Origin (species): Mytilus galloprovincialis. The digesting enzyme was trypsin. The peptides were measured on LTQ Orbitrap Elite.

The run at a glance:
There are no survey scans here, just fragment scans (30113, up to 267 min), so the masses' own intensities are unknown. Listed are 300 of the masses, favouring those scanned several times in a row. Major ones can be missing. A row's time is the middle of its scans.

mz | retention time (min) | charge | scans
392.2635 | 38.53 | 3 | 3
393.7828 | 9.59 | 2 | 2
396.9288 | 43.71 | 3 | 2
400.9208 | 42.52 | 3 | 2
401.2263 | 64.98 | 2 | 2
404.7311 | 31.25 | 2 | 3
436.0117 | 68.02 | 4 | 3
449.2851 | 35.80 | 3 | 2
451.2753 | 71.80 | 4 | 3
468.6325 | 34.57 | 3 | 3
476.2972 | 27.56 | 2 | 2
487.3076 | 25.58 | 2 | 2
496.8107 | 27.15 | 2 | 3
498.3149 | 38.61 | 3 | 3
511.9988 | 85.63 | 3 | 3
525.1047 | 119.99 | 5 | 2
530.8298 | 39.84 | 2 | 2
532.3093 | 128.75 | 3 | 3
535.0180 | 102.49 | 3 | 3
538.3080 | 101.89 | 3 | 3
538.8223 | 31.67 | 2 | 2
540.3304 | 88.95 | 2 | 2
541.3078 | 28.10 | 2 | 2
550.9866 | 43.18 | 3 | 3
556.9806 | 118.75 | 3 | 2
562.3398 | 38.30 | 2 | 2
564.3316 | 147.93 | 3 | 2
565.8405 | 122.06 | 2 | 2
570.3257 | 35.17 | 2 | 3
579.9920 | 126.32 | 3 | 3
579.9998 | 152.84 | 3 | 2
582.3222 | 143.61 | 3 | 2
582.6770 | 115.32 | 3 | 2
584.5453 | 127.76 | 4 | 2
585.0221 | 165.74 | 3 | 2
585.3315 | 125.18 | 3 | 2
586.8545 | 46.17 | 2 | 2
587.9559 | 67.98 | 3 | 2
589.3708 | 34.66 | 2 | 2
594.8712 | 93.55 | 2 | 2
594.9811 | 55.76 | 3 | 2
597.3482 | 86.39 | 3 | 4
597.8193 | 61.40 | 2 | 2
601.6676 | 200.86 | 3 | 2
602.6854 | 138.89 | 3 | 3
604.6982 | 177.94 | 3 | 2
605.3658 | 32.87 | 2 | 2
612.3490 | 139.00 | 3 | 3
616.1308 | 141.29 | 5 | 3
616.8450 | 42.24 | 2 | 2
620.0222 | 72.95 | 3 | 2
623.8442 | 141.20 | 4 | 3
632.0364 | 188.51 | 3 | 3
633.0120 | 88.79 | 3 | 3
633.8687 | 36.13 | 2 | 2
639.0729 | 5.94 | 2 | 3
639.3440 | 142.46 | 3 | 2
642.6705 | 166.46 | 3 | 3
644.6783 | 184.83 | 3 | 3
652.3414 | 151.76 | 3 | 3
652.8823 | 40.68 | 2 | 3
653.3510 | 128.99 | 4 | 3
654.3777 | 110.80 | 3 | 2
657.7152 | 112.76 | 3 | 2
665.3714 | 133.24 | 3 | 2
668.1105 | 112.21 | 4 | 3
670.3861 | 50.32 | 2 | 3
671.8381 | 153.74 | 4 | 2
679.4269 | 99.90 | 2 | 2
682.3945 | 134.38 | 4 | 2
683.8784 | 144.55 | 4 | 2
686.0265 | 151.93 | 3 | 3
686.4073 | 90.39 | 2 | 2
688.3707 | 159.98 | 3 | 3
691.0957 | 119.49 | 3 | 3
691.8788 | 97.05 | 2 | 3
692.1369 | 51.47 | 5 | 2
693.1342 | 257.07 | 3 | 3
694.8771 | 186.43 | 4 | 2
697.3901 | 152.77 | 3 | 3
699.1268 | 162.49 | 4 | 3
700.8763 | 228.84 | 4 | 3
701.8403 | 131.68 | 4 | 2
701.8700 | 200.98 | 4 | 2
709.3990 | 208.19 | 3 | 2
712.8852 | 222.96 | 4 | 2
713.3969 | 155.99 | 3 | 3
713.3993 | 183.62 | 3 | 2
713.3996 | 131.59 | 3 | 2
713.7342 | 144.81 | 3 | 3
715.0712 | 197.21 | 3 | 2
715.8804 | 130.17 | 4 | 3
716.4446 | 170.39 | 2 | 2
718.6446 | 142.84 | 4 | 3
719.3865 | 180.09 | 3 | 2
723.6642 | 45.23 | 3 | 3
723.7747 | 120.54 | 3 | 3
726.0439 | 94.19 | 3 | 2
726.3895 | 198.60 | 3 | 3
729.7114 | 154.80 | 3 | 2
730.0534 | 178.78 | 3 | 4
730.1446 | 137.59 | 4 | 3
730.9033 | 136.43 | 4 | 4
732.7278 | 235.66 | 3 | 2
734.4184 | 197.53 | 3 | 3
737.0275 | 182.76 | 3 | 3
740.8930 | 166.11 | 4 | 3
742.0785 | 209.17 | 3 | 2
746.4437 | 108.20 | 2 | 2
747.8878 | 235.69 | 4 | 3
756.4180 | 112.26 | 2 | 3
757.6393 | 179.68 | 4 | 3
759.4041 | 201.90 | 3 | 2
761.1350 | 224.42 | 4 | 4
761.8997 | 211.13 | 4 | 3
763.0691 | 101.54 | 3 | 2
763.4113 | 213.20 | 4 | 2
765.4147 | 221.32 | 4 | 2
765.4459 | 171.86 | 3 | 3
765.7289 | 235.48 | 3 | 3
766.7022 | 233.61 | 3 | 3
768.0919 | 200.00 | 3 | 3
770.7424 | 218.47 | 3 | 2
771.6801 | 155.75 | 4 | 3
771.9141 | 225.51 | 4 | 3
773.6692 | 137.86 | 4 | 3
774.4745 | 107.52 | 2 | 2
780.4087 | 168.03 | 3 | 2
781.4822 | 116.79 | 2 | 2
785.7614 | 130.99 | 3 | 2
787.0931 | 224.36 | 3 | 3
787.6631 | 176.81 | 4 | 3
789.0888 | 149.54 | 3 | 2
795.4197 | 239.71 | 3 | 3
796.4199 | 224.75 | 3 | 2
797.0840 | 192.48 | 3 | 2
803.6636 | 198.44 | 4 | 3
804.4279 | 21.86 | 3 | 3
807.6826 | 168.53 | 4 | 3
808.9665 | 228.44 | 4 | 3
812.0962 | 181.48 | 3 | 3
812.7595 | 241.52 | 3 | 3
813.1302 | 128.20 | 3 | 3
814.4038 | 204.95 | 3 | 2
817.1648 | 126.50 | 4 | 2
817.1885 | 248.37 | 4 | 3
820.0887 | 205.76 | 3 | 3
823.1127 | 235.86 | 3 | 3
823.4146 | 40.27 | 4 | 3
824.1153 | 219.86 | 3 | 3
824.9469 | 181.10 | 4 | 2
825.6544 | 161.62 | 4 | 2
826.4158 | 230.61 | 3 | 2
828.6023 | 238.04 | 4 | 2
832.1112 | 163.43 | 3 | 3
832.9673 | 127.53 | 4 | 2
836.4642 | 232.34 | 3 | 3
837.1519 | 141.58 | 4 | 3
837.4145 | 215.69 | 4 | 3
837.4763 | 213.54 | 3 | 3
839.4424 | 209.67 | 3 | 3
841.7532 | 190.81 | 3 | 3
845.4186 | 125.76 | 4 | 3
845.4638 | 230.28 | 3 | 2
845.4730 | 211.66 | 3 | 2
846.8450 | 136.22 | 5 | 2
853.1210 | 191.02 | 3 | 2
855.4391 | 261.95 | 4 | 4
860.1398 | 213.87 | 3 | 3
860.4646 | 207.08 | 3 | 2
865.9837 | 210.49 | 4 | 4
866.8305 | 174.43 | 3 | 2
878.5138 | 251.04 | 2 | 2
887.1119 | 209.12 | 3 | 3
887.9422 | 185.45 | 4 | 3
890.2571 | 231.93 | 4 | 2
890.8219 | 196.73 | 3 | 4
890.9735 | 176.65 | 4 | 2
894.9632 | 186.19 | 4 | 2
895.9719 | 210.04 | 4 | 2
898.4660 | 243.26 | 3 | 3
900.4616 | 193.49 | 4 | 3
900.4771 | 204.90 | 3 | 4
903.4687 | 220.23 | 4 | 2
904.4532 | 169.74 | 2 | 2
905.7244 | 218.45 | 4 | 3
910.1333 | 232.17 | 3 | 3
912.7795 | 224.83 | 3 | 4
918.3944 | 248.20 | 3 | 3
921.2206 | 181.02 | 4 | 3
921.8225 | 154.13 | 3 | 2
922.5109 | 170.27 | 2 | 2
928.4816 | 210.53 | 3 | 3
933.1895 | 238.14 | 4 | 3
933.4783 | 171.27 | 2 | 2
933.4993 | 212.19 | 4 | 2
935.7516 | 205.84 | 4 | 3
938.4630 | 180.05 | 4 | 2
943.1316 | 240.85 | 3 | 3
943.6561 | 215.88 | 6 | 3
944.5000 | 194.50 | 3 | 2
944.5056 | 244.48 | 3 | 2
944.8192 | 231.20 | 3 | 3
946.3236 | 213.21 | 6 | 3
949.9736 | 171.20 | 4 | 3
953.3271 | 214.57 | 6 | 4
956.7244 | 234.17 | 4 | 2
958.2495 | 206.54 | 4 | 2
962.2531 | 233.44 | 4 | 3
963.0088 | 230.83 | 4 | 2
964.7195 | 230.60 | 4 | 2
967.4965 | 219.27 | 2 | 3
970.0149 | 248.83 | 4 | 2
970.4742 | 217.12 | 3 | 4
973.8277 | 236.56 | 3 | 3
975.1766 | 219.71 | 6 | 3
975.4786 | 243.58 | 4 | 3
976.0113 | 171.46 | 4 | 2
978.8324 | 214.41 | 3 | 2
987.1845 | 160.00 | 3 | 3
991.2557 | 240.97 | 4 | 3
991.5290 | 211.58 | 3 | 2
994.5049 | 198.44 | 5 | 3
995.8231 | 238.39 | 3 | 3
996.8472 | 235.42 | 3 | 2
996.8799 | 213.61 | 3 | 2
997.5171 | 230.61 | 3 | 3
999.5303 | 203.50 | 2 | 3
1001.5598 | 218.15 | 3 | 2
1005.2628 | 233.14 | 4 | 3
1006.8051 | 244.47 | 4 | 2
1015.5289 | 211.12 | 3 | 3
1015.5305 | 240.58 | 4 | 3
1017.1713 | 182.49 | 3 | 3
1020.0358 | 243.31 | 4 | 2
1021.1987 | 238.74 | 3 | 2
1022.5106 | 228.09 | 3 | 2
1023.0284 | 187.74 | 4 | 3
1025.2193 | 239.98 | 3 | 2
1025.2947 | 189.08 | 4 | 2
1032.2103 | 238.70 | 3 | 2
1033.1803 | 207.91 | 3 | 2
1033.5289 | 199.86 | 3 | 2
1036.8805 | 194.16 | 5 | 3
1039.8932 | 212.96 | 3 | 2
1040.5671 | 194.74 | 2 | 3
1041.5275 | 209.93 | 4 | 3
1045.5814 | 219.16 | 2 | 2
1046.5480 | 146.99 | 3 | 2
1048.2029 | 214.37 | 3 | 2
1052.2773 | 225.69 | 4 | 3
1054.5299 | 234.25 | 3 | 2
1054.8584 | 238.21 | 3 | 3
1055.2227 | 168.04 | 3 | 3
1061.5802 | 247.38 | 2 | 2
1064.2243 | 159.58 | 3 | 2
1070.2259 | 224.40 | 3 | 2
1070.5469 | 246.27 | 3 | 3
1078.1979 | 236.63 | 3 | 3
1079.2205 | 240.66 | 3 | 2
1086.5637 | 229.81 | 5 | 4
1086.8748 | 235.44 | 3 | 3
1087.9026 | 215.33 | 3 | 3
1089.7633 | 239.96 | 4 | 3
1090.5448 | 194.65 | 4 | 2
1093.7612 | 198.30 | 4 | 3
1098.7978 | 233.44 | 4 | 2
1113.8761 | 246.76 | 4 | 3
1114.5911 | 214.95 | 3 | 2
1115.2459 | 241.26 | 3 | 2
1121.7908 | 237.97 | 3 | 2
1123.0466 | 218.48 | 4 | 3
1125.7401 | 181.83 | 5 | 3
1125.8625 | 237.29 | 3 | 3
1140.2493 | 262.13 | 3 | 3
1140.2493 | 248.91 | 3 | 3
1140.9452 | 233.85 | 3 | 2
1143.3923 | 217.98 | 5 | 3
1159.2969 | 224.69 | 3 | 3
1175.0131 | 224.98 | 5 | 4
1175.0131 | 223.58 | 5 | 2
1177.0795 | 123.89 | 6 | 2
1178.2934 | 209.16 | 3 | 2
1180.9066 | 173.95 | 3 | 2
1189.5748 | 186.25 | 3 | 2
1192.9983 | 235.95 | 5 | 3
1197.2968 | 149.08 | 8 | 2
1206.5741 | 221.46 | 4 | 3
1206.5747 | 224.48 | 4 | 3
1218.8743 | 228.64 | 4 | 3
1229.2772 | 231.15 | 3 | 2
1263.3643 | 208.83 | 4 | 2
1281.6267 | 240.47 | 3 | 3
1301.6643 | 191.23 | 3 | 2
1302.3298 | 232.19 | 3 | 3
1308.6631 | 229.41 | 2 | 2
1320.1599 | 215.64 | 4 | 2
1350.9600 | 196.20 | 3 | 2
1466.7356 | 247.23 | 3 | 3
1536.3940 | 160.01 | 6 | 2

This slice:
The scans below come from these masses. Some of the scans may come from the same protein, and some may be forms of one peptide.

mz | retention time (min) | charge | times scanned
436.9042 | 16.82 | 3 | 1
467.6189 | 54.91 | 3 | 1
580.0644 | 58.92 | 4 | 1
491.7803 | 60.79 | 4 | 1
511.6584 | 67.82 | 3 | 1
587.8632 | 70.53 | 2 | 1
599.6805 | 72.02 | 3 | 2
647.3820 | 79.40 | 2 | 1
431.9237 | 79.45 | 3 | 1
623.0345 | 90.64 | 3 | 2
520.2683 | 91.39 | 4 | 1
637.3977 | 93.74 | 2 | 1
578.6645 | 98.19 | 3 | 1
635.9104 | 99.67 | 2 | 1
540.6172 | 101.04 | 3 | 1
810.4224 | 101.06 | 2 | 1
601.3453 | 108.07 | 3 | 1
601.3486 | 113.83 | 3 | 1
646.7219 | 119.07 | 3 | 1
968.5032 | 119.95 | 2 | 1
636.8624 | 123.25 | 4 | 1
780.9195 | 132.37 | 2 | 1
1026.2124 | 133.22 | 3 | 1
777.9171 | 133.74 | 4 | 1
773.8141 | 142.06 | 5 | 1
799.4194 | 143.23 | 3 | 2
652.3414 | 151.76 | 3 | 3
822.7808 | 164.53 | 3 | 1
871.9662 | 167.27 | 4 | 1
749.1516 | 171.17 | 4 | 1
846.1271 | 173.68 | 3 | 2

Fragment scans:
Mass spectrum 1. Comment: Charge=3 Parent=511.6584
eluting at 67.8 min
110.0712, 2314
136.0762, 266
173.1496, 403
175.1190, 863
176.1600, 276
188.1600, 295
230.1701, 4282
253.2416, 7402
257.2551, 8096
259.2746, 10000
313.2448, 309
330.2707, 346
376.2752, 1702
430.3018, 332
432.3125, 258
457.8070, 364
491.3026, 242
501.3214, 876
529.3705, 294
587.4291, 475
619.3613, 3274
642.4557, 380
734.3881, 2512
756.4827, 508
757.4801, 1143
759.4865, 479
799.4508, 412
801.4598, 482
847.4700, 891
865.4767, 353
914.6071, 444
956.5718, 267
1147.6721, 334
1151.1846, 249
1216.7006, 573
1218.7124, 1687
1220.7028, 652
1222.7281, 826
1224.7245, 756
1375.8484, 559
Matched peaks:
376.2752,y1+
491.3026,y2+
619.3613,y4+
734.3881,y5+
847.4700,y6+
587.4291,b1+
914.6071,b4+
457.8070,b4++
230.1701,cleaved tag
Likeliest peptide: [TMT6plex]-K[TMT6plex]VIN[Deamidated]GADK[TMT6plex]
Assignment confidence: 0.99
From: Uncharacterized protein (MGAL_10B077567, A0A8B6HIV7)

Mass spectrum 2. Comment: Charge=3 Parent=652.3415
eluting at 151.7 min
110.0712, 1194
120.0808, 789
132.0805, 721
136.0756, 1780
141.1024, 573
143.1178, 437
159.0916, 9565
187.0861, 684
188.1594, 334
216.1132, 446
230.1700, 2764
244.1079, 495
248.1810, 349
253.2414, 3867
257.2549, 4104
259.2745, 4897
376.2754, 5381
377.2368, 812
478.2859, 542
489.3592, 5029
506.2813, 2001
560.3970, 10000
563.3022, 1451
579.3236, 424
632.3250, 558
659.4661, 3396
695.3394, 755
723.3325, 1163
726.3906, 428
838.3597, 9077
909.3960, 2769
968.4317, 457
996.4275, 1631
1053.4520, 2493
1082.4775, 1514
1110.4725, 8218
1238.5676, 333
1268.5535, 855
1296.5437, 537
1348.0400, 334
Matched peaks:
376.2754,y1+
489.3592,y2+
560.3970,y3+
659.4661,y4+
377.2368,b1+
506.2813,b2+
563.3022,b3+
723.3325,b4+
838.3597,b5+
909.3960,b6+
996.4275,b7+
1053.4520,b8+
1110.4725,b9+
1296.5437,b10+
478.2859,a2+
695.3394,a4+
968.4317,a7+
1082.4775,a9+
1268.5535,a10+
216.1132,internal GW-CO
244.1079,internal GW
120.0808,immonium F
159.0916,immonium W
230.1700,cleaved tag
Likeliest peptide: [TMT6plex]-FEGC[Carbamidomethyl]DASGGWVAIK[TMT6plex]
Assignment confidence: 0.99
From: Uncharacterized protein (MGAL_10B077567, A0A8B6HIV7)

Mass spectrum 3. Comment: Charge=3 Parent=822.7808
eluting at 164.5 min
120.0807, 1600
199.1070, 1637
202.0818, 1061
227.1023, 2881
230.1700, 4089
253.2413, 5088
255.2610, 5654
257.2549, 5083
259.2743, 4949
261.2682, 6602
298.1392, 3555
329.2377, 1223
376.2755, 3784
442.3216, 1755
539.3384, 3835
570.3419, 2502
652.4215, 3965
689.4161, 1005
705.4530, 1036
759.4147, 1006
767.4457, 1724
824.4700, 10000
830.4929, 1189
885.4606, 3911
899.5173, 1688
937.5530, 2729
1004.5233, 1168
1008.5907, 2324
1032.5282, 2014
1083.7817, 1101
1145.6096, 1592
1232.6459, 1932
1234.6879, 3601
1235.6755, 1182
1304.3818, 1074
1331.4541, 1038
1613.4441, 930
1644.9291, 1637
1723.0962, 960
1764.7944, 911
Matched peaks:
376.2755,y1+
539.3384,y2+
652.4215,y3+
767.4457,y4+
824.4700,y5+
937.5530,y6+
1008.5907,y7+
1234.6879,y9+
202.0818,b2+
885.4606,b6+
1032.5282,b7+
1145.6096,b8+
1232.6459,b9+
199.1070,internal PE-CO
227.1023,internal PE
298.1392,internal PEA
570.3419,internal PK[TMT6plex]D
830.4929,internal PK[TMT6plex]DFL
120.0807,immonium F
230.1700,cleaved tag
Likeliest peptide: NSNPK[TMT6plex]DFLSPEALGDLYK[TMT6plex]
Assignment confidence: 0.99
From: Enolase (MGAL_10B060766, A0A8B6C2P9)

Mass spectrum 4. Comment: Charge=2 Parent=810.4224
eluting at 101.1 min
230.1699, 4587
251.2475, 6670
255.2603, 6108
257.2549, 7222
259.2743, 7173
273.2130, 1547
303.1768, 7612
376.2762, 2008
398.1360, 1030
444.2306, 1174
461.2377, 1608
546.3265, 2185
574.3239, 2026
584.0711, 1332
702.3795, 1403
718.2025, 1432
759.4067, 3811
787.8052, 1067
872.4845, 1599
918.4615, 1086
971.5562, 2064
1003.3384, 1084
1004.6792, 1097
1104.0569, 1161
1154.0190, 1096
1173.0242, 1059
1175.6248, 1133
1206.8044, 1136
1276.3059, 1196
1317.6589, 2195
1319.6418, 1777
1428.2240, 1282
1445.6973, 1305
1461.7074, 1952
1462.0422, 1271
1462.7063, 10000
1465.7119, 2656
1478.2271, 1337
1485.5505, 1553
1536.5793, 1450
Matched peaks:
303.1768,y2+
918.4615,y9+
1319.6418,y12+
461.2377,b2+
574.3239,b3+
702.3795,b4+
759.4067,b5+
872.4845,b6+
971.5562,b7+
1317.6589,b11+
1445.6973,b12+
273.2130,a1+
546.3265,a3+
230.1699,cleaved tag
Likeliest peptide: [TMT6plex]-AC[Carbamidomethyl]IQGLVSSGDQR
Assignment confidence: 0.99
From: TNF receptor-associated factor 2 (MGAL_10B080022, A0A8B6E7Q3)

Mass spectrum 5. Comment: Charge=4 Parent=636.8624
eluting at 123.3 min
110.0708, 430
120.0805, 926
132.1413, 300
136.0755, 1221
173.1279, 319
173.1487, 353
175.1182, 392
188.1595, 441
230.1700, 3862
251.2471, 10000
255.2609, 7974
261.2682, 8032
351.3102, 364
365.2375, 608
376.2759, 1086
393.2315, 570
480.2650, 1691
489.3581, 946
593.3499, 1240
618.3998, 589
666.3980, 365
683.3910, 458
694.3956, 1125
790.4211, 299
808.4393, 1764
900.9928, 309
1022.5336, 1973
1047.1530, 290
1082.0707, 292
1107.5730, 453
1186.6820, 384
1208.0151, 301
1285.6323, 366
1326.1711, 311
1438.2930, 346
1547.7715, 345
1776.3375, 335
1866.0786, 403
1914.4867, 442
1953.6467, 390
Matched peaks:
376.2759,y1+
489.3581,y2+
618.3998,y3+
393.2315,b1+
480.2650,b2+
593.3499,b3+
694.3956,b4+
808.4393,b5+
1022.5336,b7+
790.4211,b5-H2O+
365.2375,a1+
666.3980,a4+
120.0805,immonium F
136.0755,immonium Y
230.1700,cleaved tag
Likeliest peptide: [TMT6plex]-YSLTNVDFDRK[TMT6plex]EELK[TMT6plex]
Assignment confidence: 0.99
From: Ciliary microtubule inner protein 2C (MGAL_10B076447, A0A8B6CXZ8)

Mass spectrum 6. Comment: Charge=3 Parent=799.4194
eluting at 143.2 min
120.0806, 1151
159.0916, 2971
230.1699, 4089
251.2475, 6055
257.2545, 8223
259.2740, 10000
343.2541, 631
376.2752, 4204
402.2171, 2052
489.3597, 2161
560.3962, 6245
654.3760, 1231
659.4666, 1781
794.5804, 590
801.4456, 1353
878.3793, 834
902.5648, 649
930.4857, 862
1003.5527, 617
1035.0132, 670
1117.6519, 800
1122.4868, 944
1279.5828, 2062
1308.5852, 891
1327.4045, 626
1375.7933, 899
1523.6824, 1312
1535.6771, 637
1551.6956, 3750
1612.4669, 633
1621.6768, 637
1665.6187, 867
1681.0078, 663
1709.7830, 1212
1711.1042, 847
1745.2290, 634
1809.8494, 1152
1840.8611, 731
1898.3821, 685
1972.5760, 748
Against scan 2, this peptide measures about 441.23 Da heavier. The peaks in common include scan 2's y1+, y2+, y3+ and y4+. Shifted by that mass: that scan's b5+ to 1279.5828 (b9+ here), b9+ to 1551.6956 (b13+ here).
Matched peaks:
376.2752,y1+
489.3597,y2+
560.3962,y3+
659.4666,y4+
902.5648,y6+
1117.6519,y9+
402.2171,b2+
1279.5828,b9+
1551.6956,b13+
654.3760,b4-NH3+
801.4456,b5-NH3+
930.4857,b6-NH3+
120.0806,immonium F
159.0916,immonium W
230.1699,cleaved tag
Likeliest peptide: [TMT6plex]-GDIRFEGC[Carbamidomethyl]DASGGWVAIK[TMT6plex]
Assignment confidence: 0.90
From: Uncharacterized protein (MGAL_10B077567, A0A8B6HIV7)

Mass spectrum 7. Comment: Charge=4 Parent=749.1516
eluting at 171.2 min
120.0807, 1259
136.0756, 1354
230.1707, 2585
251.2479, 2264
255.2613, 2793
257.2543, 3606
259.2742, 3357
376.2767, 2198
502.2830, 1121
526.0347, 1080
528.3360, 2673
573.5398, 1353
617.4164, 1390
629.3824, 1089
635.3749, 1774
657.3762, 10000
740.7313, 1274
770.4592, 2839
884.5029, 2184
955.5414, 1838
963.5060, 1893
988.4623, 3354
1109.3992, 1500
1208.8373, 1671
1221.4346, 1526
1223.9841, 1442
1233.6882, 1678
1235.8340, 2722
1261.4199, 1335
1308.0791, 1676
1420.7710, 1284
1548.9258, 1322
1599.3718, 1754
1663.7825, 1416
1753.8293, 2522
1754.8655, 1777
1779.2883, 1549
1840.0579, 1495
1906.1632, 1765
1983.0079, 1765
Matched peaks:
376.2767,y1+
635.3749,y3+
963.5060,y6+
528.3360,b3+
657.3762,b4+
770.4592,b5+
884.5029,b6+
955.5414,b7+
629.3824,a4+
136.0756,immonium Y
230.1707,cleaved tag
Likeliest peptide: [TMT6plex]-AINELNAQYATEVDRIQAEMQK[TMT6plex]
Assignment confidence: 0.90
From: Uncharacterized protein (MGAL_10B077567, A0A8B6HIV7)

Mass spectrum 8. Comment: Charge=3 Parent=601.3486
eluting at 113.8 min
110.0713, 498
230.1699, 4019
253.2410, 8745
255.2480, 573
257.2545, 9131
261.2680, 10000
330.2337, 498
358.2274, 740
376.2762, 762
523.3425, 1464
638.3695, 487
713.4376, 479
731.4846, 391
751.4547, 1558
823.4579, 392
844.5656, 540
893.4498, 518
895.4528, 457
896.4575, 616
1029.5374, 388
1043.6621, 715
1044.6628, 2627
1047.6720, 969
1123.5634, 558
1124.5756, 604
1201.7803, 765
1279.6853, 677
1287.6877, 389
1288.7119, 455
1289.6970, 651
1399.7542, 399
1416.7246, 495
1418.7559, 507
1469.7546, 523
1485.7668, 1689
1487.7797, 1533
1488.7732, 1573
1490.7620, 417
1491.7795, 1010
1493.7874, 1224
Matched peaks:
376.2762,y1+
523.3425,y2+
638.3695,y3+
751.4547,y4+
1029.5374,y6+
1279.6853,b7+
230.1699,cleaved tag
Likeliest peptide: [TMT6plex]-EGK[TMT6plex]YDLDFK[TMT6plex]
Assignment confidence: 0.90
From: Enolase (MGAL_10B060766, A0A8B6C2P9)

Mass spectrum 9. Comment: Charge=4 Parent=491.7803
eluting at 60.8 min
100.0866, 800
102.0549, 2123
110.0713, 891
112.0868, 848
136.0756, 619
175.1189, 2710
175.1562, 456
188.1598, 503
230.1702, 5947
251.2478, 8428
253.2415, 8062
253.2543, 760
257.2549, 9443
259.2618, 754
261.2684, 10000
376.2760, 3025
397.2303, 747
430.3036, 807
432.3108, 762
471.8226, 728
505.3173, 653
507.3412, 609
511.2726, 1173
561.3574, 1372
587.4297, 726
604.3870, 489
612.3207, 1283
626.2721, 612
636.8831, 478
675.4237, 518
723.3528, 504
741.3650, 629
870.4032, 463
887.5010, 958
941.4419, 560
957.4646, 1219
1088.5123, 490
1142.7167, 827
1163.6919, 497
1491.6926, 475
Matched peaks:
175.1189,y1+
587.4297,b1+
471.8226,b4++
507.3412,b5++
1142.7167,b6+
102.0549,immonium E
112.0868,immonium R-NH3
230.1702,cleaved tag
Likeliest peptide: [TMT6plex]-K[TMT6plex]LLEAEETNM[Oxidation]RR
Assignment confidence: 0.75
Could also be: something unlisted, probability 0.25
From: Uncharacterized protein (MGAL_10B077567, A0A8B6HIV7), if the peptide is right

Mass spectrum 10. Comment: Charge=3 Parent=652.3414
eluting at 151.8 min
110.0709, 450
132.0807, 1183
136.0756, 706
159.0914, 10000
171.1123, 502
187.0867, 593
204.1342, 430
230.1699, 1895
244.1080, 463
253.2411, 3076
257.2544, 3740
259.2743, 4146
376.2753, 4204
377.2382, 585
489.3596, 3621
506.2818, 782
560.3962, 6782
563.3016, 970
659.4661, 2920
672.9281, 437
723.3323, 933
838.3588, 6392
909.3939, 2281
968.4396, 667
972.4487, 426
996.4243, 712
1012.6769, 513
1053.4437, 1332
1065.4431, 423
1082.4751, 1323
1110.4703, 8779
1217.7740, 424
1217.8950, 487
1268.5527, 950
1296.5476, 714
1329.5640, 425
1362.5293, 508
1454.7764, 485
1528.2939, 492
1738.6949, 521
The same precursor as scan 2 and at about the same time. Shared peaks include that scan's b7+, b8+, b9+, b10+, y1+, y2+, y3+ and y4+.
Matched peaks:
376.2753,y1+
489.3596,y2+
560.3962,y3+
659.4661,y4+
377.2382,b1+
506.2818,b2+
563.3016,b3+
723.3323,b4+
838.3588,b5+
909.3939,b6+
996.4243,b7+
1053.4437,b8+
1110.4703,b9+
1296.5476,b10+
968.4396,a7+
1082.4751,a9+
1268.5527,a10+
171.1123,internal VA
244.1080,internal GW
159.0914,immonium W
230.1699,cleaved tag
Likeliest peptide: [TMT6plex]-FEGC[Carbamidomethyl]DASGGWVAIK[TMT6plex]
Assignment confidence: 0.99
From: Uncharacterized protein (MGAL_10B077567, A0A8B6HIV7)

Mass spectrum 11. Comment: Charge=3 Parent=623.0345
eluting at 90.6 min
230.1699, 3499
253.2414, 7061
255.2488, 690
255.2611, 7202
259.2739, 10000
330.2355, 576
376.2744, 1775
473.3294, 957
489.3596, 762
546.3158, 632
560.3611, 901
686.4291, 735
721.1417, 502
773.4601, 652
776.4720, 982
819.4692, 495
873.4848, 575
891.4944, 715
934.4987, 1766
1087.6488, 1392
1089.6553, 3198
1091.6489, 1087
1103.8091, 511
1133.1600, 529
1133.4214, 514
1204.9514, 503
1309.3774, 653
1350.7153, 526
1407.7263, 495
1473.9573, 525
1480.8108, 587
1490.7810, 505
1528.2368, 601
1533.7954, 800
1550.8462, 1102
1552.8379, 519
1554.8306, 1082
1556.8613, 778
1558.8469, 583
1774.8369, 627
Matched peaks:
376.2744,y1+
489.3596,y2+
776.4720,y5+
891.4944,y6+
546.3158,b5++
873.4848,y6-H2O+
330.2355,a1+
230.1699,cleaved tag
Likeliest peptide: [TMT6plex]-QK[TMT6plex]NFDASEIK[TMT6plex]
Assignment confidence: 0.90
From: Uncharacterized protein (MGAL_10B077567, A0A8B6HIV7)

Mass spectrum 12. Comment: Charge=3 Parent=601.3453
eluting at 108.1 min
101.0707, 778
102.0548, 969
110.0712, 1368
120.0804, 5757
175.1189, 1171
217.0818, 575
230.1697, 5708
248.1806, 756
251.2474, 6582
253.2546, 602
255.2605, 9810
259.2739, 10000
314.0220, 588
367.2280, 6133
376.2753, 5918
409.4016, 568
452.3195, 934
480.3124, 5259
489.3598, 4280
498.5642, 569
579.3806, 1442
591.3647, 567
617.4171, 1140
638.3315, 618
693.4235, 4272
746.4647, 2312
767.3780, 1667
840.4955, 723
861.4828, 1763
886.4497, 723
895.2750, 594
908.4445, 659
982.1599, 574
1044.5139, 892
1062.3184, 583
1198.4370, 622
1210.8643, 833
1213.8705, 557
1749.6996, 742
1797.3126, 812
Matched peaks:
376.2753,y1+
489.3598,y2+
617.4171,y3+
746.4647,y4+
861.4828,y5+
367.2280,b1+
480.3124,b2+
579.3806,b3+
693.4235,b4+
840.4955,b5+
452.3195,a2+
217.0818,internal TD
101.0707,immonium Q
102.0548,immonium E
110.0712,immonium H
120.0804,immonium F
230.1697,cleaved tag
Likeliest peptide: [TMT6plex]-HIVNFTDEQLK[TMT6plex]
Assignment confidence: 0.99
From: Uncharacterized protein (MGAL_10B046618, A0A8B6EAN8)

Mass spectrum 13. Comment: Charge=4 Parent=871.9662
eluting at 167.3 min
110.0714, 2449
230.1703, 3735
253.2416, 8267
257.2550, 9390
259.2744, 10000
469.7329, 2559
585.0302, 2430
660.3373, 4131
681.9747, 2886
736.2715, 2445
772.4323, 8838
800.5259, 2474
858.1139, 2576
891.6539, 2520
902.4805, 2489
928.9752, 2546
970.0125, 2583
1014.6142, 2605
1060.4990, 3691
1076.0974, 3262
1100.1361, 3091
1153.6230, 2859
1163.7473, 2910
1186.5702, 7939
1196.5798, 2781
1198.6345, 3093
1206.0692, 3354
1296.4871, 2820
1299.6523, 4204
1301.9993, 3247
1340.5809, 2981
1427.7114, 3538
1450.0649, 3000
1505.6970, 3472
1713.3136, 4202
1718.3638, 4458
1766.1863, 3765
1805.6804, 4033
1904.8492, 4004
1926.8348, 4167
Matched peaks:
1186.5702,y11+
1299.6523,y12+
1427.7114,y13+
660.3373,b4+
230.1703,cleaved tag
Likeliest peptide: [TMT6plex]-TVDDLSNK[TMT6plex]IDRLNDQLGNNEGELANLR
Assignment confidence: 0.60
Could also be: something unlisted, probability 0.40
From: Uncharacterized protein (MGAL_10B077567, A0A8B6HIV7), if the peptide is right

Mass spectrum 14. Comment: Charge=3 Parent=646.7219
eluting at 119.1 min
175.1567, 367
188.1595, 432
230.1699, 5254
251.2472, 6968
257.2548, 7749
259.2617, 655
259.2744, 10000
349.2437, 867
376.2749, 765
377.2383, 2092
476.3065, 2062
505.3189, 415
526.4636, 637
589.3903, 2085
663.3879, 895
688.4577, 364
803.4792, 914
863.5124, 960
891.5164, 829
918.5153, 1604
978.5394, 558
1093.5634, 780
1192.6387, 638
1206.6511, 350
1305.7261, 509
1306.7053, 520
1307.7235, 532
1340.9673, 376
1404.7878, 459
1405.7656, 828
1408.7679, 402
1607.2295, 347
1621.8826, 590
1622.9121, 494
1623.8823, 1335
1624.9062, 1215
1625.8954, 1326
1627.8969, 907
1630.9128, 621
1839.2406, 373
Matched peaks:
376.2749,y1+
505.3189,y2+
663.3879,y4+
377.2383,b1+
476.3065,b2+
589.3903,b3+
688.4577,b4+
803.4792,b5+
918.5153,b6+
349.2437,a1+
230.1699,cleaved tag
Likeliest peptide: [TMT6plex]-FVLVDDK[TMT6plex]SAEK[TMT6plex]
Assignment confidence: 0.99
From: Uncharacterized protein (MGAL_10B077567, A0A8B6HIV7)

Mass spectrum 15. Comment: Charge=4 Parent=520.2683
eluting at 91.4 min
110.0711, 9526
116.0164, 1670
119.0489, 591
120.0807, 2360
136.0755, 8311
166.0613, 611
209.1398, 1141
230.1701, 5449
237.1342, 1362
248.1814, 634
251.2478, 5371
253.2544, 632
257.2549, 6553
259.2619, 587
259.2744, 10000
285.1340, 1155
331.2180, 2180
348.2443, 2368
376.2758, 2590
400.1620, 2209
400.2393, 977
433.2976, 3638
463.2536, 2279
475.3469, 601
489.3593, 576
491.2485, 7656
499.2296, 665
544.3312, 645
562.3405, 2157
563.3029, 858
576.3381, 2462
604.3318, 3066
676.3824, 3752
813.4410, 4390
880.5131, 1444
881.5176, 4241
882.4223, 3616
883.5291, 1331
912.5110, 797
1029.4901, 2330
Matched peaks:
376.2758,y1+
433.2976,y2+
562.3405,y3+
676.3824,y4+
813.4410,y5+
912.5110,y6+
331.2180,b1+
491.2485,b2+
604.3318,b3+
882.4223,b5+
1029.4901,b6+
544.3312,y3-H2O+
463.2536,a2+
576.3381,a3+
209.1398,internal HV-CO
237.1342,internal HV
285.1340,internal FH
400.1620,internal DFH
499.2296,internal DFHV
110.0711,immonium H
120.0807,immonium F
136.0755,immonium Y
230.1701,cleaved tag
Likeliest peptide: [TMT6plex]-TC[Carbamidomethyl]LYDFHVHNEGK[TMT6plex]
Assignment confidence: 0.99
From: Aminomethyltransferase (MGAL_10B086367, A0A8B6FVJ7)

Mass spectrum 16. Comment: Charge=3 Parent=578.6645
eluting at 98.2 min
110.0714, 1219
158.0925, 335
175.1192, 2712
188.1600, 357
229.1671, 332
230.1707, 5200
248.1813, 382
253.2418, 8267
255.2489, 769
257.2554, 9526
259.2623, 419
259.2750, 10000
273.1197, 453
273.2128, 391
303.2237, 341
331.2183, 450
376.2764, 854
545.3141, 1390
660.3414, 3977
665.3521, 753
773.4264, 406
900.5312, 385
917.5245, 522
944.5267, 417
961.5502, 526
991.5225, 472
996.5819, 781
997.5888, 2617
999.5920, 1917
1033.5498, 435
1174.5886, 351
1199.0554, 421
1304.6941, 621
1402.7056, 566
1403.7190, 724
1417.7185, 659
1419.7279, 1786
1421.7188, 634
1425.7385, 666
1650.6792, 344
Matched peaks:
175.1192,y1+
1304.6941,y9+
331.2183,b1+
545.3141,b3+
660.3414,b4+
773.4264,b5+
158.0925,y1-NH3+
273.1197,y2-NH3+
303.2237,a1+
230.1707,cleaved tag
Likeliest peptide: [TMT6plex]-TVDDLSNK[TMT6plex]IDR
Assignment confidence: 0.99
From: Uncharacterized protein (MGAL_10B077567, A0A8B6HIV7)

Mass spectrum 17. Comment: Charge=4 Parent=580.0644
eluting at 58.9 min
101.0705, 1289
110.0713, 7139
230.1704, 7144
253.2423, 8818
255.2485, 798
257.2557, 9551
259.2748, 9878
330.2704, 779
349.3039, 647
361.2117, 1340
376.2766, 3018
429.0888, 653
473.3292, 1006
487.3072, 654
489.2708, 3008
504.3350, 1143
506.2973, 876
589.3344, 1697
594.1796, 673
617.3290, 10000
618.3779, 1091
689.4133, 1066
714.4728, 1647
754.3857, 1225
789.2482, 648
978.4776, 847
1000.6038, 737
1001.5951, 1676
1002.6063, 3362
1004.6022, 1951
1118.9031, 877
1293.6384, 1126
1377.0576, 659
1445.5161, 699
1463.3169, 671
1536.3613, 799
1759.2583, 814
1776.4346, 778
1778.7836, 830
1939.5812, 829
Matched peaks:
376.2766,y1+
504.3350,y2+
618.3779,y3+
689.4133,y4+
361.2117,b1+
489.2708,b2+
617.3290,b3+
754.3857,b4+
487.3072,y2-NH3+
589.3344,a3+
101.0705,immonium Q
110.0713,immonium H
230.1704,cleaved tag
Likeliest peptide: [TMT6plex]-MQQHIDK[TMT6plex]EC[Carbamidomethyl]ANQK[TMT6plex]
Assignment confidence: 0.99
From: TNF receptor-associated factor 2 (MGAL_10B080022, A0A8B6E7Q3)

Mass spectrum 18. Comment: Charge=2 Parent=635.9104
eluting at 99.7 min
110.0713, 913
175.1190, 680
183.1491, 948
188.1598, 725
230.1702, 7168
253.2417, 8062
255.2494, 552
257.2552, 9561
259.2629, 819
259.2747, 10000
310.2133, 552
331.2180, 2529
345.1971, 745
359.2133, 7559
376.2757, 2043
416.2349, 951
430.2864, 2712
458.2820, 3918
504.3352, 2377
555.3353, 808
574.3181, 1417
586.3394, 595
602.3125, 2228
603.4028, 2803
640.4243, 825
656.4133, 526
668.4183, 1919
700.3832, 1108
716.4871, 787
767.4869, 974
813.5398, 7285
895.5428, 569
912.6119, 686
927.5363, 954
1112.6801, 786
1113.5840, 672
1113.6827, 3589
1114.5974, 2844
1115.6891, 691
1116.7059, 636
Matched peaks:
376.2757,y1+
504.3352,y2+
603.4028,y3+
716.4871,y4+
813.5398,y5+
912.6119,y6+
359.2133,b1+
458.2820,b2+
555.3353,b3+
668.4183,b4+
767.4869,b5+
895.5428,b6+
331.2180,a1+
430.2864,a2+
640.4243,a4+
310.2133,internal VPI
230.1702,cleaved tag
Likeliest peptide: [TMT6plex]-EVPIVQK[TMT6plex]
Assignment confidence: 0.99
From: A-kinase anchor protein 2 C-terminal domain-containing protein (MGAL_10B064131, A0A8B6H5M6)

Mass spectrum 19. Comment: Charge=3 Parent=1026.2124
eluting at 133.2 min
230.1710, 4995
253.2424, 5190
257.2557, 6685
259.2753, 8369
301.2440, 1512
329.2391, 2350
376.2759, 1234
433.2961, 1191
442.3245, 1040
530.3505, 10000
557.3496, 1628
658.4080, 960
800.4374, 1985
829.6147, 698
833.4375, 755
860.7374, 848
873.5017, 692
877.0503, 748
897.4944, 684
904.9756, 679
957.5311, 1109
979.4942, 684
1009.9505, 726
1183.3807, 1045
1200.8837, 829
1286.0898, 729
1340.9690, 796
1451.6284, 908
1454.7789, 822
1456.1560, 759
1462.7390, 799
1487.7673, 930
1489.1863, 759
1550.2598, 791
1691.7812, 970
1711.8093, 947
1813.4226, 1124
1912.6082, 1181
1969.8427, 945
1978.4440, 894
Matched peaks:
376.2759,y1+
433.2961,y2+
530.3505,y3+
658.4080,y4+
957.5311,y7+
329.2391,b1+
442.3245,b2+
557.3496,b3+
800.4374,b6+
301.2440,a1+
230.1710,cleaved tag
Likeliest peptide: [TMT6plex]-VIN[Deamidated]GADK[TMT6plex]YSYTFTAENNAQPGK[TMT6plex]
Assignment confidence: 0.90
From: Uncharacterized protein (MGAL_10B077567, A0A8B6HIV7)

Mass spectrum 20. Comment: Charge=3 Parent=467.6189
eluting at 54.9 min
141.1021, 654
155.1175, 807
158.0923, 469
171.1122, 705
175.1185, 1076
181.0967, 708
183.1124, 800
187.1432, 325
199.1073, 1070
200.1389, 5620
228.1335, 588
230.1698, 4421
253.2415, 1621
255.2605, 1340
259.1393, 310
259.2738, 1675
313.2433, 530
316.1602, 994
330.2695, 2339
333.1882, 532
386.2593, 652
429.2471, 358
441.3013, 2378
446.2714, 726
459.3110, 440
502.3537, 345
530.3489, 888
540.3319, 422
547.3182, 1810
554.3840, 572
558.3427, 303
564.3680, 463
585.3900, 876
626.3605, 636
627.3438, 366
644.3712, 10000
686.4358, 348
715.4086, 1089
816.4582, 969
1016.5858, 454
Matched peaks:
175.1185,y1+
333.1882,y3+
446.2714,y4+
547.3182,y5+
644.3712,y6+
715.4086,y7+
816.4582,y8+
228.1335,b2+
585.3900,b3+
686.4358,b4+
158.0923,y1-NH3+
259.1393,y2-NH3+
316.1602,y3-NH3+
429.2471,y4-NH3+
626.3605,y6-H2O+
627.3438,y6-NH3+
200.1389,a2+
171.1122,internal IG
181.0967,internal PT-H2O
199.1073,internal PT
441.3013,internal K[TMT6plex]T-H2O
459.3110,internal K[TMT6plex]T
530.3489,internal K[TMT6plex]TA
230.1698,cleaved tag
Likeliest peptide: NIK[TMT6plex]TAPTIGTR
Assignment confidence: 0.99
From: Uncharacterized protein (MGAL_10B077567, A0A8B6HIV7)

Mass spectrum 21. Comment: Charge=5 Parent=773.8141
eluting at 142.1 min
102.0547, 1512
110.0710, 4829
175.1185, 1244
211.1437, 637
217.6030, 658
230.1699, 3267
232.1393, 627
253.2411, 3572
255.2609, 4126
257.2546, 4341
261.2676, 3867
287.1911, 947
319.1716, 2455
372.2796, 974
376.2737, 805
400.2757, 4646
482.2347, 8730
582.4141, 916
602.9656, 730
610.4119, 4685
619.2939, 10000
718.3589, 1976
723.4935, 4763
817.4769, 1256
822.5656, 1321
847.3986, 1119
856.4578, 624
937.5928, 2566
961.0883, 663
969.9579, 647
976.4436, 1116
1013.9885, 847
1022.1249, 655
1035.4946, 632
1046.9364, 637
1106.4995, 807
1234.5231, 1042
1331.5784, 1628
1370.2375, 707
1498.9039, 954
Matched peaks:
175.1185,y1+
232.1393,y2+
319.1716,y3+
482.2347,y4+
619.2939,y5+
718.3589,y6+
847.3986,y7+
976.4436,y8+
1234.5231,y10+
1331.5784,y11+
287.1911,b1+
400.2757,b2+
610.4119,b4+
723.4935,b5+
822.5656,b6+
937.5928,b7+
961.0883,b14++
372.2796,a2+
582.4141,a4+
211.1437,internal LP
102.0547,immonium E
110.0710,immonium H
230.1699,cleaved tag
Likeliest peptide: [TMT6plex]-GLPLLVDTSK[TMT6plex]PEIVERDNVPEEEEVHYSGR
Assignment confidence: 0.99
From: A-kinase anchor protein 2 C-terminal domain-containing protein (MGAL_10B064131, A0A8B6H5M6)

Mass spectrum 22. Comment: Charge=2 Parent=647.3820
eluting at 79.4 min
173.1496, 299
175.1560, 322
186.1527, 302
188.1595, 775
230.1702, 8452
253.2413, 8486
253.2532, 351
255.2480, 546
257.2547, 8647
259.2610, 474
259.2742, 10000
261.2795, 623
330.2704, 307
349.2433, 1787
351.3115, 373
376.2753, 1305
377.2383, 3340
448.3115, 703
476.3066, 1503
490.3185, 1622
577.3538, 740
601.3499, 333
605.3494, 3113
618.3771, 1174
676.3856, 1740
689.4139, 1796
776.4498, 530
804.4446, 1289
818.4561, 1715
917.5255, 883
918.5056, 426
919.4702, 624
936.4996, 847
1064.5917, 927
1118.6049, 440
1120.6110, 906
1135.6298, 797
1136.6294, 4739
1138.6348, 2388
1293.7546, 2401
Matched peaks:
376.2753,y1+
490.3185,y2+
618.3771,y3+
689.4139,y4+
818.4561,y5+
917.5255,y6+
377.2383,b1+
476.3066,b2+
605.3494,b3+
676.3856,b4+
804.4446,b5+
601.3499,y3-NH3+
349.2433,a1+
448.3115,a2+
577.3538,a3+
776.4498,a5+
1293.7546,prec+
230.1702,cleaved tag
Likeliest peptide: [TMT6plex]-FVEAQNK[TMT6plex]
Assignment confidence: 0.99
From: Uncharacterized protein (MGAL_10B077567, A0A8B6HIV7)

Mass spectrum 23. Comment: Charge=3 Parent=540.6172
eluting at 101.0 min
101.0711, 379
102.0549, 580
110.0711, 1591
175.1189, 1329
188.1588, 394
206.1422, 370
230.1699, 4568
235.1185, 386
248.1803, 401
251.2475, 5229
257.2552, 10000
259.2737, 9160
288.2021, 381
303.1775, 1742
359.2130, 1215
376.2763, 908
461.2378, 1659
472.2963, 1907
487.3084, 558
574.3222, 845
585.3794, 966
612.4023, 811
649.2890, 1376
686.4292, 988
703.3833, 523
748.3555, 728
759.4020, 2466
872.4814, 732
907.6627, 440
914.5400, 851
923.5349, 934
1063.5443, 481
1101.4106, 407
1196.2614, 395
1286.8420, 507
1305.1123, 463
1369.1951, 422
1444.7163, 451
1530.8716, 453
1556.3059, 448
Same neutral mass as scan 4, in a different charge state and at about the same time. The peaks in common include that scan's b2+, b3+, b5+, b6+ and y2+.
Matched peaks:
175.1189,y1+
303.1775,y2+
649.2890,y6+
748.3555,y7+
461.2378,b2+
574.3222,b3+
759.4020,b5+
872.4814,b6+
101.0711,immonium Q
230.1699,cleaved tag
Likeliest peptide: [TMT6plex]-AC[Carbamidomethyl]IQGLVSSGDQR
Assignment confidence: 0.99
From: TNF receptor-associated factor 2 (MGAL_10B080022, A0A8B6E7Q3)

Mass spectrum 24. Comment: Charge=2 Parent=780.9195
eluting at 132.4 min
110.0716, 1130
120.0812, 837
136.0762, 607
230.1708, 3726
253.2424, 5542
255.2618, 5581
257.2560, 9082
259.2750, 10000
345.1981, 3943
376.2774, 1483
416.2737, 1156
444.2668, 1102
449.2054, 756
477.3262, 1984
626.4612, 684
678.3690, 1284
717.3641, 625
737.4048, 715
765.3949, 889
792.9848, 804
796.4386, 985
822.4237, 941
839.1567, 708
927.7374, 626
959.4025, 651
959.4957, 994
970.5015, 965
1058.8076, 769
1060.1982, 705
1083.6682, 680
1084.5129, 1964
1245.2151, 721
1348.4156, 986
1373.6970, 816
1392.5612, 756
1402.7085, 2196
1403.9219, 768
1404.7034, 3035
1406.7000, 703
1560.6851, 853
Matched peaks:
376.2774,y1+
477.3262,y2+
796.4386,y5+
970.5015,y7+
345.1981,b1+
444.2668,b2+
678.3690,b4+
765.3949,b5+
822.4237,b6+
1084.5129,b8+
416.2737,a2+
737.4048,a5+
120.0812,immonium F
230.1708,cleaved tag
Likeliest peptide: [TMT6plex]-DVFSSGFDTK[TMT6plex]
Assignment confidence: 0.99
From: TNF receptor-associated factor 2 (MGAL_10B080022, A0A8B6E7Q3)

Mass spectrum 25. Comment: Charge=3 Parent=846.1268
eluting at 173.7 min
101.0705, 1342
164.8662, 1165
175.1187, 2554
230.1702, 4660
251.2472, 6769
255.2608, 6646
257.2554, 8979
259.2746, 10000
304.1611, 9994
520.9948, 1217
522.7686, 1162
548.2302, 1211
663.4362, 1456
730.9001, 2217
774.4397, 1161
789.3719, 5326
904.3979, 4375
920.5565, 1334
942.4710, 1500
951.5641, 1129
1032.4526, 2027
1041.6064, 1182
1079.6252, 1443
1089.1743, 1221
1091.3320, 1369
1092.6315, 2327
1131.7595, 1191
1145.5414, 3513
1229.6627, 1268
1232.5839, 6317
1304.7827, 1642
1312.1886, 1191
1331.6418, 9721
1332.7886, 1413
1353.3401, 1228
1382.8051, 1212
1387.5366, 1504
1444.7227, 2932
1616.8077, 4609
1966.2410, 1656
Matched peaks:
175.1187,y1+
304.1611,y2+
548.2302,y4+
789.3719,y6+
904.3979,y7+
1032.4526,y8+
1145.5414,y9+
1331.6418,y11+
1444.7227,y12+
1616.8077,y14+
920.5565,b4+
1304.7827,b8+
101.0705,immonium Q
230.1702,cleaved tag
Likeliest peptide: [TMT6plex]-AK[TMT6plex]FDATLVSLQDQLEDER
Assignment confidence: 0.99
From: Uncharacterized protein (MGAL_10B077567, A0A8B6HIV7)

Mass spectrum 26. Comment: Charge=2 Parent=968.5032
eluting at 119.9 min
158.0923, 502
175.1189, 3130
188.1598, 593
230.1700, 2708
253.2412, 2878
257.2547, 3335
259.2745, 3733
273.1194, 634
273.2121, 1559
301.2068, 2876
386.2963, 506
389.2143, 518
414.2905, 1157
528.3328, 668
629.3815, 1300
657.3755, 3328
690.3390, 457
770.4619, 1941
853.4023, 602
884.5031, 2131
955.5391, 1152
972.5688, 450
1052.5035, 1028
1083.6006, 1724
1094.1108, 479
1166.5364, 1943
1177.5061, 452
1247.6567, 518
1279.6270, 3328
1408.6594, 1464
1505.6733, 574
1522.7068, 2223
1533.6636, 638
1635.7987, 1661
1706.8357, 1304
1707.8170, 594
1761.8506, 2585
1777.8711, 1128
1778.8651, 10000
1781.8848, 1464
Compared with scan 7, this peptide measures about 1057.59 Da lighter. The peaks in common include that scan's b3+, b4+, b5+, b6+ and b7+.
Matched peaks:
175.1189,y1+
389.2143,y3+
690.3390,y6+
853.4023,y7+
1052.5035,y9+
1166.5364,y10+
1279.6270,y11+
1408.6594,y12+
1522.7068,y13+
1635.7987,y14+
301.2068,b1+
414.2905,b2+
528.3328,b3+
657.3755,b4+
770.4619,b5+
884.5031,b6+
955.5391,b7+
1083.6006,b8+
158.0923,y1-NH3+
273.1194,y2-NH3+
1505.6733,y13-NH3+
273.2121,a1+
386.2963,a2+
629.3815,a4+
230.1700,cleaved tag
Likeliest peptide: [TMT6plex]-AINELNAQYATEVDR
Assignment confidence: 0.99
From: Uncharacterized protein (MGAL_10B077567, A0A8B6HIV7)

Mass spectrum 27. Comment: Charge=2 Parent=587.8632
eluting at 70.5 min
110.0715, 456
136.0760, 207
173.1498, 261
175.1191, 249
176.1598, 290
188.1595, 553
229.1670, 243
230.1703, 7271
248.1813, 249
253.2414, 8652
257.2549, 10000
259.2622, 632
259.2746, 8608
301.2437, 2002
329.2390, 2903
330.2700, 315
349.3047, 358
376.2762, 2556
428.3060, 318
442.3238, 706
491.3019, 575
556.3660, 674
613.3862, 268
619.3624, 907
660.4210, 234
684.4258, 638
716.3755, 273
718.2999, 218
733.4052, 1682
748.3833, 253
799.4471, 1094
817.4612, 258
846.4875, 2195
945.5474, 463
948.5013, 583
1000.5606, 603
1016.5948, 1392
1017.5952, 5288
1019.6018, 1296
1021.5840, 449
Against scan 1, the neutral mass is about 358.24 Da lighter. The peaks in common include scan 1's y1+, y2+ and y4+. Shifted by that mass: scan 1's b4+ to 556.3660 (b3+ here).
Matched peaks:
376.2762,y1+
491.3019,y2+
619.3624,y4+
733.4052,y5+
846.4875,y6+
329.2390,b1+
442.3238,b2+
556.3660,b3+
613.3862,b4+
684.4258,b5+
799.4471,b6+
716.3755,y5-NH3+
301.2437,a1+
230.1703,cleaved tag
Likeliest peptide: [TMT6plex]-VINGADK[TMT6plex]
Assignment confidence: 0.99
From: Uncharacterized protein (MGAL_10B077567, A0A8B6HIV7)

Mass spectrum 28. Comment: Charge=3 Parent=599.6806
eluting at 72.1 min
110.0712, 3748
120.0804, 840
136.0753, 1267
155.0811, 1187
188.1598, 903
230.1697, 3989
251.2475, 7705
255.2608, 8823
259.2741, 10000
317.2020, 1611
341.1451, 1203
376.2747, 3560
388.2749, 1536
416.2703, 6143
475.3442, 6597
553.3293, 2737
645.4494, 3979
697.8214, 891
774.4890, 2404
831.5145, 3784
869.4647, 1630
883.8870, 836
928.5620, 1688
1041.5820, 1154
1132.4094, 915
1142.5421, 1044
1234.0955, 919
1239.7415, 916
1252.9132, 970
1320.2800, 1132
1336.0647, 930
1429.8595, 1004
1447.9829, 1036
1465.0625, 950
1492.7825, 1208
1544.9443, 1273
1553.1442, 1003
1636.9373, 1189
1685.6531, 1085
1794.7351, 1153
Matched peaks:
376.2747,y1+
475.3442,y2+
645.4494,y4+
774.4890,y5+
831.5145,y6+
928.5620,y7+
317.2020,b1+
416.2703,b2+
553.3293,b3+
869.4647,b6+
388.2749,a2+
155.0811,internal PG
341.1451,internal PGEG
110.0712,immonium H
230.1697,cleaved tag
Likeliest peptide: [TMT6plex]-SVHTTNPGEGIVK[TMT6plex]
Assignment confidence: 0.99
From: UspA domain-containing protein (MGAL_10B019192, A0A8B6FQ78)

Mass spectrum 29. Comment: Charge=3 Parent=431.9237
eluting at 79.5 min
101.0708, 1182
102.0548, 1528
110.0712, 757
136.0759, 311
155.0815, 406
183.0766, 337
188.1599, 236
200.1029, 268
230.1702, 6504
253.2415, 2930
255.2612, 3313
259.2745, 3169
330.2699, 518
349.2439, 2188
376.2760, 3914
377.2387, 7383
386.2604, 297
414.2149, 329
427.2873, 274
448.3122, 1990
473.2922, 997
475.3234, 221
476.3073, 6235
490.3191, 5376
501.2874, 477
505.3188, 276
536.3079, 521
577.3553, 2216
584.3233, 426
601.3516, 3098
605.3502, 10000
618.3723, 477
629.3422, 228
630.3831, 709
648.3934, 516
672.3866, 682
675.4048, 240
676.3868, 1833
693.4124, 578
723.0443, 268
The same neutral mass as scan 22, in a different charge state and at about the same time. Recurring here: scan 22's b1+, b2+, b3+, b4+, y1+, y2+ and y3+.
Matched peaks:
376.2760,y1+
490.3191,y2+
618.3723,y3+
377.2387,b1+
476.3073,b2+
605.3502,b3+
676.3868,b4+
473.2922,y2-NH3+
601.3516,y3-NH3+
672.3866,y4-NH3+
349.2439,a1+
448.3122,a2+
577.3553,a3+
648.3934,a4+
200.1029,internal AQ
101.0708,immonium Q
102.0548,immonium E
230.1702,cleaved tag
Likeliest peptide: [TMT6plex]-FVEAQNK[TMT6plex]
Assignment confidence: 0.98
From: Uncharacterized protein (MGAL_10B077567, A0A8B6HIV7)

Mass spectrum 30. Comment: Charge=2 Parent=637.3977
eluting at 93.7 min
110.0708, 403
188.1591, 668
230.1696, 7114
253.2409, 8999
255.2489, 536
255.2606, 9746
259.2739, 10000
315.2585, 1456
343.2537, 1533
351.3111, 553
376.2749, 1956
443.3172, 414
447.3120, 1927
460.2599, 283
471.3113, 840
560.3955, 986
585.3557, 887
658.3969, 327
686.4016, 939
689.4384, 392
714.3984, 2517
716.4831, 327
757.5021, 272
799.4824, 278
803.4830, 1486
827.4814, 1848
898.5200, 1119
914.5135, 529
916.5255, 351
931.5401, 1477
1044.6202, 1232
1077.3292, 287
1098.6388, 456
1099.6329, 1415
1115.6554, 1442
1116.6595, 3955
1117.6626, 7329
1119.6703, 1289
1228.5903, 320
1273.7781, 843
Matched peaks:
376.2749,y1+
447.3120,y2+
560.3955,y3+
689.4384,y4+
803.4830,y5+
931.5401,y6+
343.2537,b1+
471.3113,b2+
585.3557,b3+
714.3984,b4+
827.4814,b5+
898.5200,b6+
914.5135,y6-NH3+
315.2585,a1+
443.3172,a2+
686.4016,a4+
799.4824,a5+
1273.7781,prec+
230.1696,cleaved tag
Likeliest peptide: [TMT6plex]-LQNELAK[TMT6plex]
Assignment confidence: 0.95
From: A-kinase anchor protein 2 C-terminal domain-containing protein (MGAL_10B064131, A0A8B6H5M6)

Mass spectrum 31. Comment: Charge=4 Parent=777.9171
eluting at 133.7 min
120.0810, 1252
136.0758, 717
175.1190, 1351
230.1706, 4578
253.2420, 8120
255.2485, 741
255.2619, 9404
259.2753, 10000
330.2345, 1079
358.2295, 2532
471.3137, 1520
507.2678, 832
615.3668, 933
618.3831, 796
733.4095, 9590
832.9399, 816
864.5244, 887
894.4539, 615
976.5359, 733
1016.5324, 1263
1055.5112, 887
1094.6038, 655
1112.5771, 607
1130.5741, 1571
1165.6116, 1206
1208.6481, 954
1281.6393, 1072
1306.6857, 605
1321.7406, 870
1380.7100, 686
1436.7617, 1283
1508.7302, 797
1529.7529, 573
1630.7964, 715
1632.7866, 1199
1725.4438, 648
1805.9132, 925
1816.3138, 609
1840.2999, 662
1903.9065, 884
Matched peaks:
175.1190,y1+
507.2678,y4+
864.5244,y5+
1094.6038,y7+
1208.6481,y8+
1321.7406,y9+
1436.7617,y10+
832.9399,y12++
358.2295,b1+
471.3137,b2+
618.3831,b3+
733.4095,b4+
976.5359,b6+
894.4539,b14++
1016.5324,b7-NH3+
1130.5741,b8-NH3+
330.2345,a1+
120.0810,immonium F
230.1706,cleaved tag
Likeliest peptide: [TMT6plex]-QIFDSRGNPTVEVDLNTEK[TMT6plex]GQFR
Assignment confidence: 0.99
From: Enolase (MGAL_10B060766, A0A8B6C2P9)

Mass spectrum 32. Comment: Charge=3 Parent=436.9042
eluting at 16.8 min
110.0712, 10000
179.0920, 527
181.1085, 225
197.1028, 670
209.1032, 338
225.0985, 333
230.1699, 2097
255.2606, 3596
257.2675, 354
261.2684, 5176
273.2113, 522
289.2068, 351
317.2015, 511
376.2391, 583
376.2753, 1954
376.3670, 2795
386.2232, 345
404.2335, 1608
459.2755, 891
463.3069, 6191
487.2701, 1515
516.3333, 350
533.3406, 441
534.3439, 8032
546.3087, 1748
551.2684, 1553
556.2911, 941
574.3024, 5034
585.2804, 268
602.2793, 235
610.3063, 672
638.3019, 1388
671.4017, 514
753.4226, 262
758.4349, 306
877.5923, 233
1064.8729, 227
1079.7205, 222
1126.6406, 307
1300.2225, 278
Matched peaks:
376.2753,y1+
463.3069,y2+
534.3439,y3+
671.4017,y4+
758.4349,y5+
317.2015,b1+
404.2335,b2+
551.2684,b3+
638.3019,b4+
516.3333,y3-H2O+
386.2232,b2-H2O+
487.2701,b3-CH4SO+
574.3024,b4-CH4SO+
289.2068,a1+
376.2391,a2+
610.3063,a4+
181.1085,internal HA-CO
197.1028,internal SH-CO
209.1032,internal HA
225.0985,internal SH
110.0712,immonium H
230.1699,cleaved tag
Likeliest peptide: [TMT6plex]-SSM[Oxidation]SHASK[TMT6plex]
Assignment confidence: 0.99
From: Uncharacterized protein (MGAL_10B077567, A0A8B6HIV7)

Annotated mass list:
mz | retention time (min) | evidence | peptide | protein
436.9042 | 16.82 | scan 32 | [TMT6plex]-SSM[Oxidation]SHASK[TMT6plex] | Uncharacterized protein (A0A8B6HIV7)
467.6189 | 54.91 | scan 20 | NIK[TMT6plex]TAPTIGTR | Uncharacterized protein (A0A8B6HIV7)
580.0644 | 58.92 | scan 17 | [TMT6plex]-MQQHIDK[TMT6plex]EC[Carbamidomethyl]ANQK[TMT6plex] | TNF receptor-associated factor 2 (A0A8B6E7Q3)
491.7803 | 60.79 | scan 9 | [TMT6plex]-K[TMT6plex]LLEAEETNM[Oxidation]RR (uncertain) | Uncharacterized protein (A0A8B6HIV7), if the peptide is right
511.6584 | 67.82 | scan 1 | [TMT6plex]-K[TMT6plex]VIN[Deamidated]GADK[TMT6plex] | Uncharacterized protein (A0A8B6HIV7)
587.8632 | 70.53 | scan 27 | [TMT6plex]-VINGADK[TMT6plex] | Uncharacterized protein (A0A8B6HIV7)
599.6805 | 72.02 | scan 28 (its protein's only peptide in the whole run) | [TMT6plex]-SVHTTNPGEGIVK[TMT6plex] | UspA domain-containing protein (A0A8B6FQ78) (rests on one peptide)
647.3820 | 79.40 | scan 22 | [TMT6plex]-FVEAQNK[TMT6plex] | Uncharacterized protein (A0A8B6HIV7)
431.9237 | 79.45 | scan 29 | [TMT6plex]-FVEAQNK[TMT6plex] | Uncharacterized protein (A0A8B6HIV7)
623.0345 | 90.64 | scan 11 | [TMT6plex]-QK[TMT6plex]NFDASEIK[TMT6plex] | Uncharacterized protein (A0A8B6HIV7)
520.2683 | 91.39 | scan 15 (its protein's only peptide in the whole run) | [TMT6plex]-TC[Carbamidomethyl]LYDFHVHNEGK[TMT6plex] | Aminomethyltransferase (A0A8B6FVJ7) (rests on one peptide)
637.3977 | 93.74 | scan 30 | [TMT6plex]-LQNELAK[TMT6plex] | A-kinase anchor protein 2 C-terminal domain-containing protein (A0A8B6H5M6)
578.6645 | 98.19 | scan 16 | [TMT6plex]-TVDDLSNK[TMT6plex]IDR | Uncharacterized protein (A0A8B6HIV7)
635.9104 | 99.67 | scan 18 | [TMT6plex]-EVPIVQK[TMT6plex] | A-kinase anchor protein 2 C-terminal domain-containing protein (A0A8B6H5M6)
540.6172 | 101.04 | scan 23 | [TMT6plex]-AC[Carbamidomethyl]IQGLVSSGDQR | TNF receptor-associated factor 2 (A0A8B6E7Q3)
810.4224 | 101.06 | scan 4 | [TMT6plex]-AC[Carbamidomethyl]IQGLVSSGDQR | TNF receptor-associated factor 2 (A0A8B6E7Q3)
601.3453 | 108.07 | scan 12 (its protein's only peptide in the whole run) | [TMT6plex]-HIVNFTDEQLK[TMT6plex] | Uncharacterized protein (A0A8B6EAN8) (rests on one peptide)
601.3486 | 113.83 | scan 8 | [TMT6plex]-EGK[TMT6plex]YDLDFK[TMT6plex] | Enolase (A0A8B6C2P9)
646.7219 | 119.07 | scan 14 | [TMT6plex]-FVLVDDK[TMT6plex]SAEK[TMT6plex] | Uncharacterized protein (A0A8B6HIV7)
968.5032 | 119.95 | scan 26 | [TMT6plex]-AINELNAQYATEVDR | Uncharacterized protein (A0A8B6HIV7)
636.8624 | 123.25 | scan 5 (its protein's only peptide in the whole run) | [TMT6plex]-YSLTNVDFDRK[TMT6plex]EELK[TMT6plex] | Ciliary microtubule inner protein 2C (A0A8B6CXZ8) (rests on one peptide)
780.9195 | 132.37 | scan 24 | [TMT6plex]-DVFSSGFDTK[TMT6plex] | TNF receptor-associated factor 2 (A0A8B6E7Q3)
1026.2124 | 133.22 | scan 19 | [TMT6plex]-VIN[Deamidated]GADK[TMT6plex]YSYTFTAENNAQPGK[TMT6plex] | Uncharacterized protein (A0A8B6HIV7)
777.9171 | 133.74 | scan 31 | [TMT6plex]-QIFDSRGNPTVEVDLNTEK[TMT6plex]GQFR | Enolase (A0A8B6C2P9)
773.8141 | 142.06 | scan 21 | [TMT6plex]-GLPLLVDTSK[TMT6plex]PEIVERDNVPEEEEVHYSGR | A-kinase anchor protein 2 C-terminal domain-containing protein (A0A8B6H5M6)
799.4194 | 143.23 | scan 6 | [TMT6plex]-GDIRFEGC[Carbamidomethyl]DASGGWVAIK[TMT6plex] | Uncharacterized protein (A0A8B6HIV7)
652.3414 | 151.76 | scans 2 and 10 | [TMT6plex]-FEGC[Carbamidomethyl]DASGGWVAIK[TMT6plex] | Uncharacterized protein (A0A8B6HIV7)
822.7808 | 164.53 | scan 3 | NSNPK[TMT6plex]DFLSPEALGDLYK[TMT6plex] | Enolase (A0A8B6C2P9)
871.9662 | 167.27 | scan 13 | [TMT6plex]-TVDDLSNK[TMT6plex]IDRLNDQLGNNEGELANLR (uncertain) | Uncharacterized protein (A0A8B6HIV7), if the peptide is right
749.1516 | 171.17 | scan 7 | [TMT6plex]-AINELNAQYATEVDRIQAEMQK[TMT6plex] | Uncharacterized protein (A0A8B6HIV7)
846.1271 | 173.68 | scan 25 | [TMT6plex]-AK[TMT6plex]FDATLVSLQDQLEDER | Uncharacterized protein (A0A8B6HIV7)

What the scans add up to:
- Scans 1, 2, 6, 7, 10, 11, 14, 16, 19, 20, 22, 25, 26, 27, 29 and 32: 14 peptides of Uncharacterized protein (MGAL_10B077567, A0A8B6HIV7). These scans cover residues 11-21, 101-107, 119-128, 150-167, 176-186, 291-312, 468-475, 485-502, 518-540 and 571-581 of its 590 residues. Scans 9 and 13 may belong here too.
- Scans 3, 8 and 31: 3 peptides of Enolase (MGAL_10B060766, A0A8B6C2P9). These scans cover residues 10-32, 254-262 and 265-282 of its 433 residues.
- Scans 4, 17, 23 and 24: 3 peptides of TNF receptor-associated factor 2 (MGAL_10B080022, A0A8B6E7Q3). These scans cover residues 8-17, 42-54 and 190-202 of its 560 residues.
- Scans 18, 21 and 30: 3 peptides of A-kinase anchor protein 2 C-terminal domain-containing protein (MGAL_10B064131, A0A8B6H5M6). These scans cover residues 1056-1062, 1133-1162 and 1181-1187 of its 1315 residues.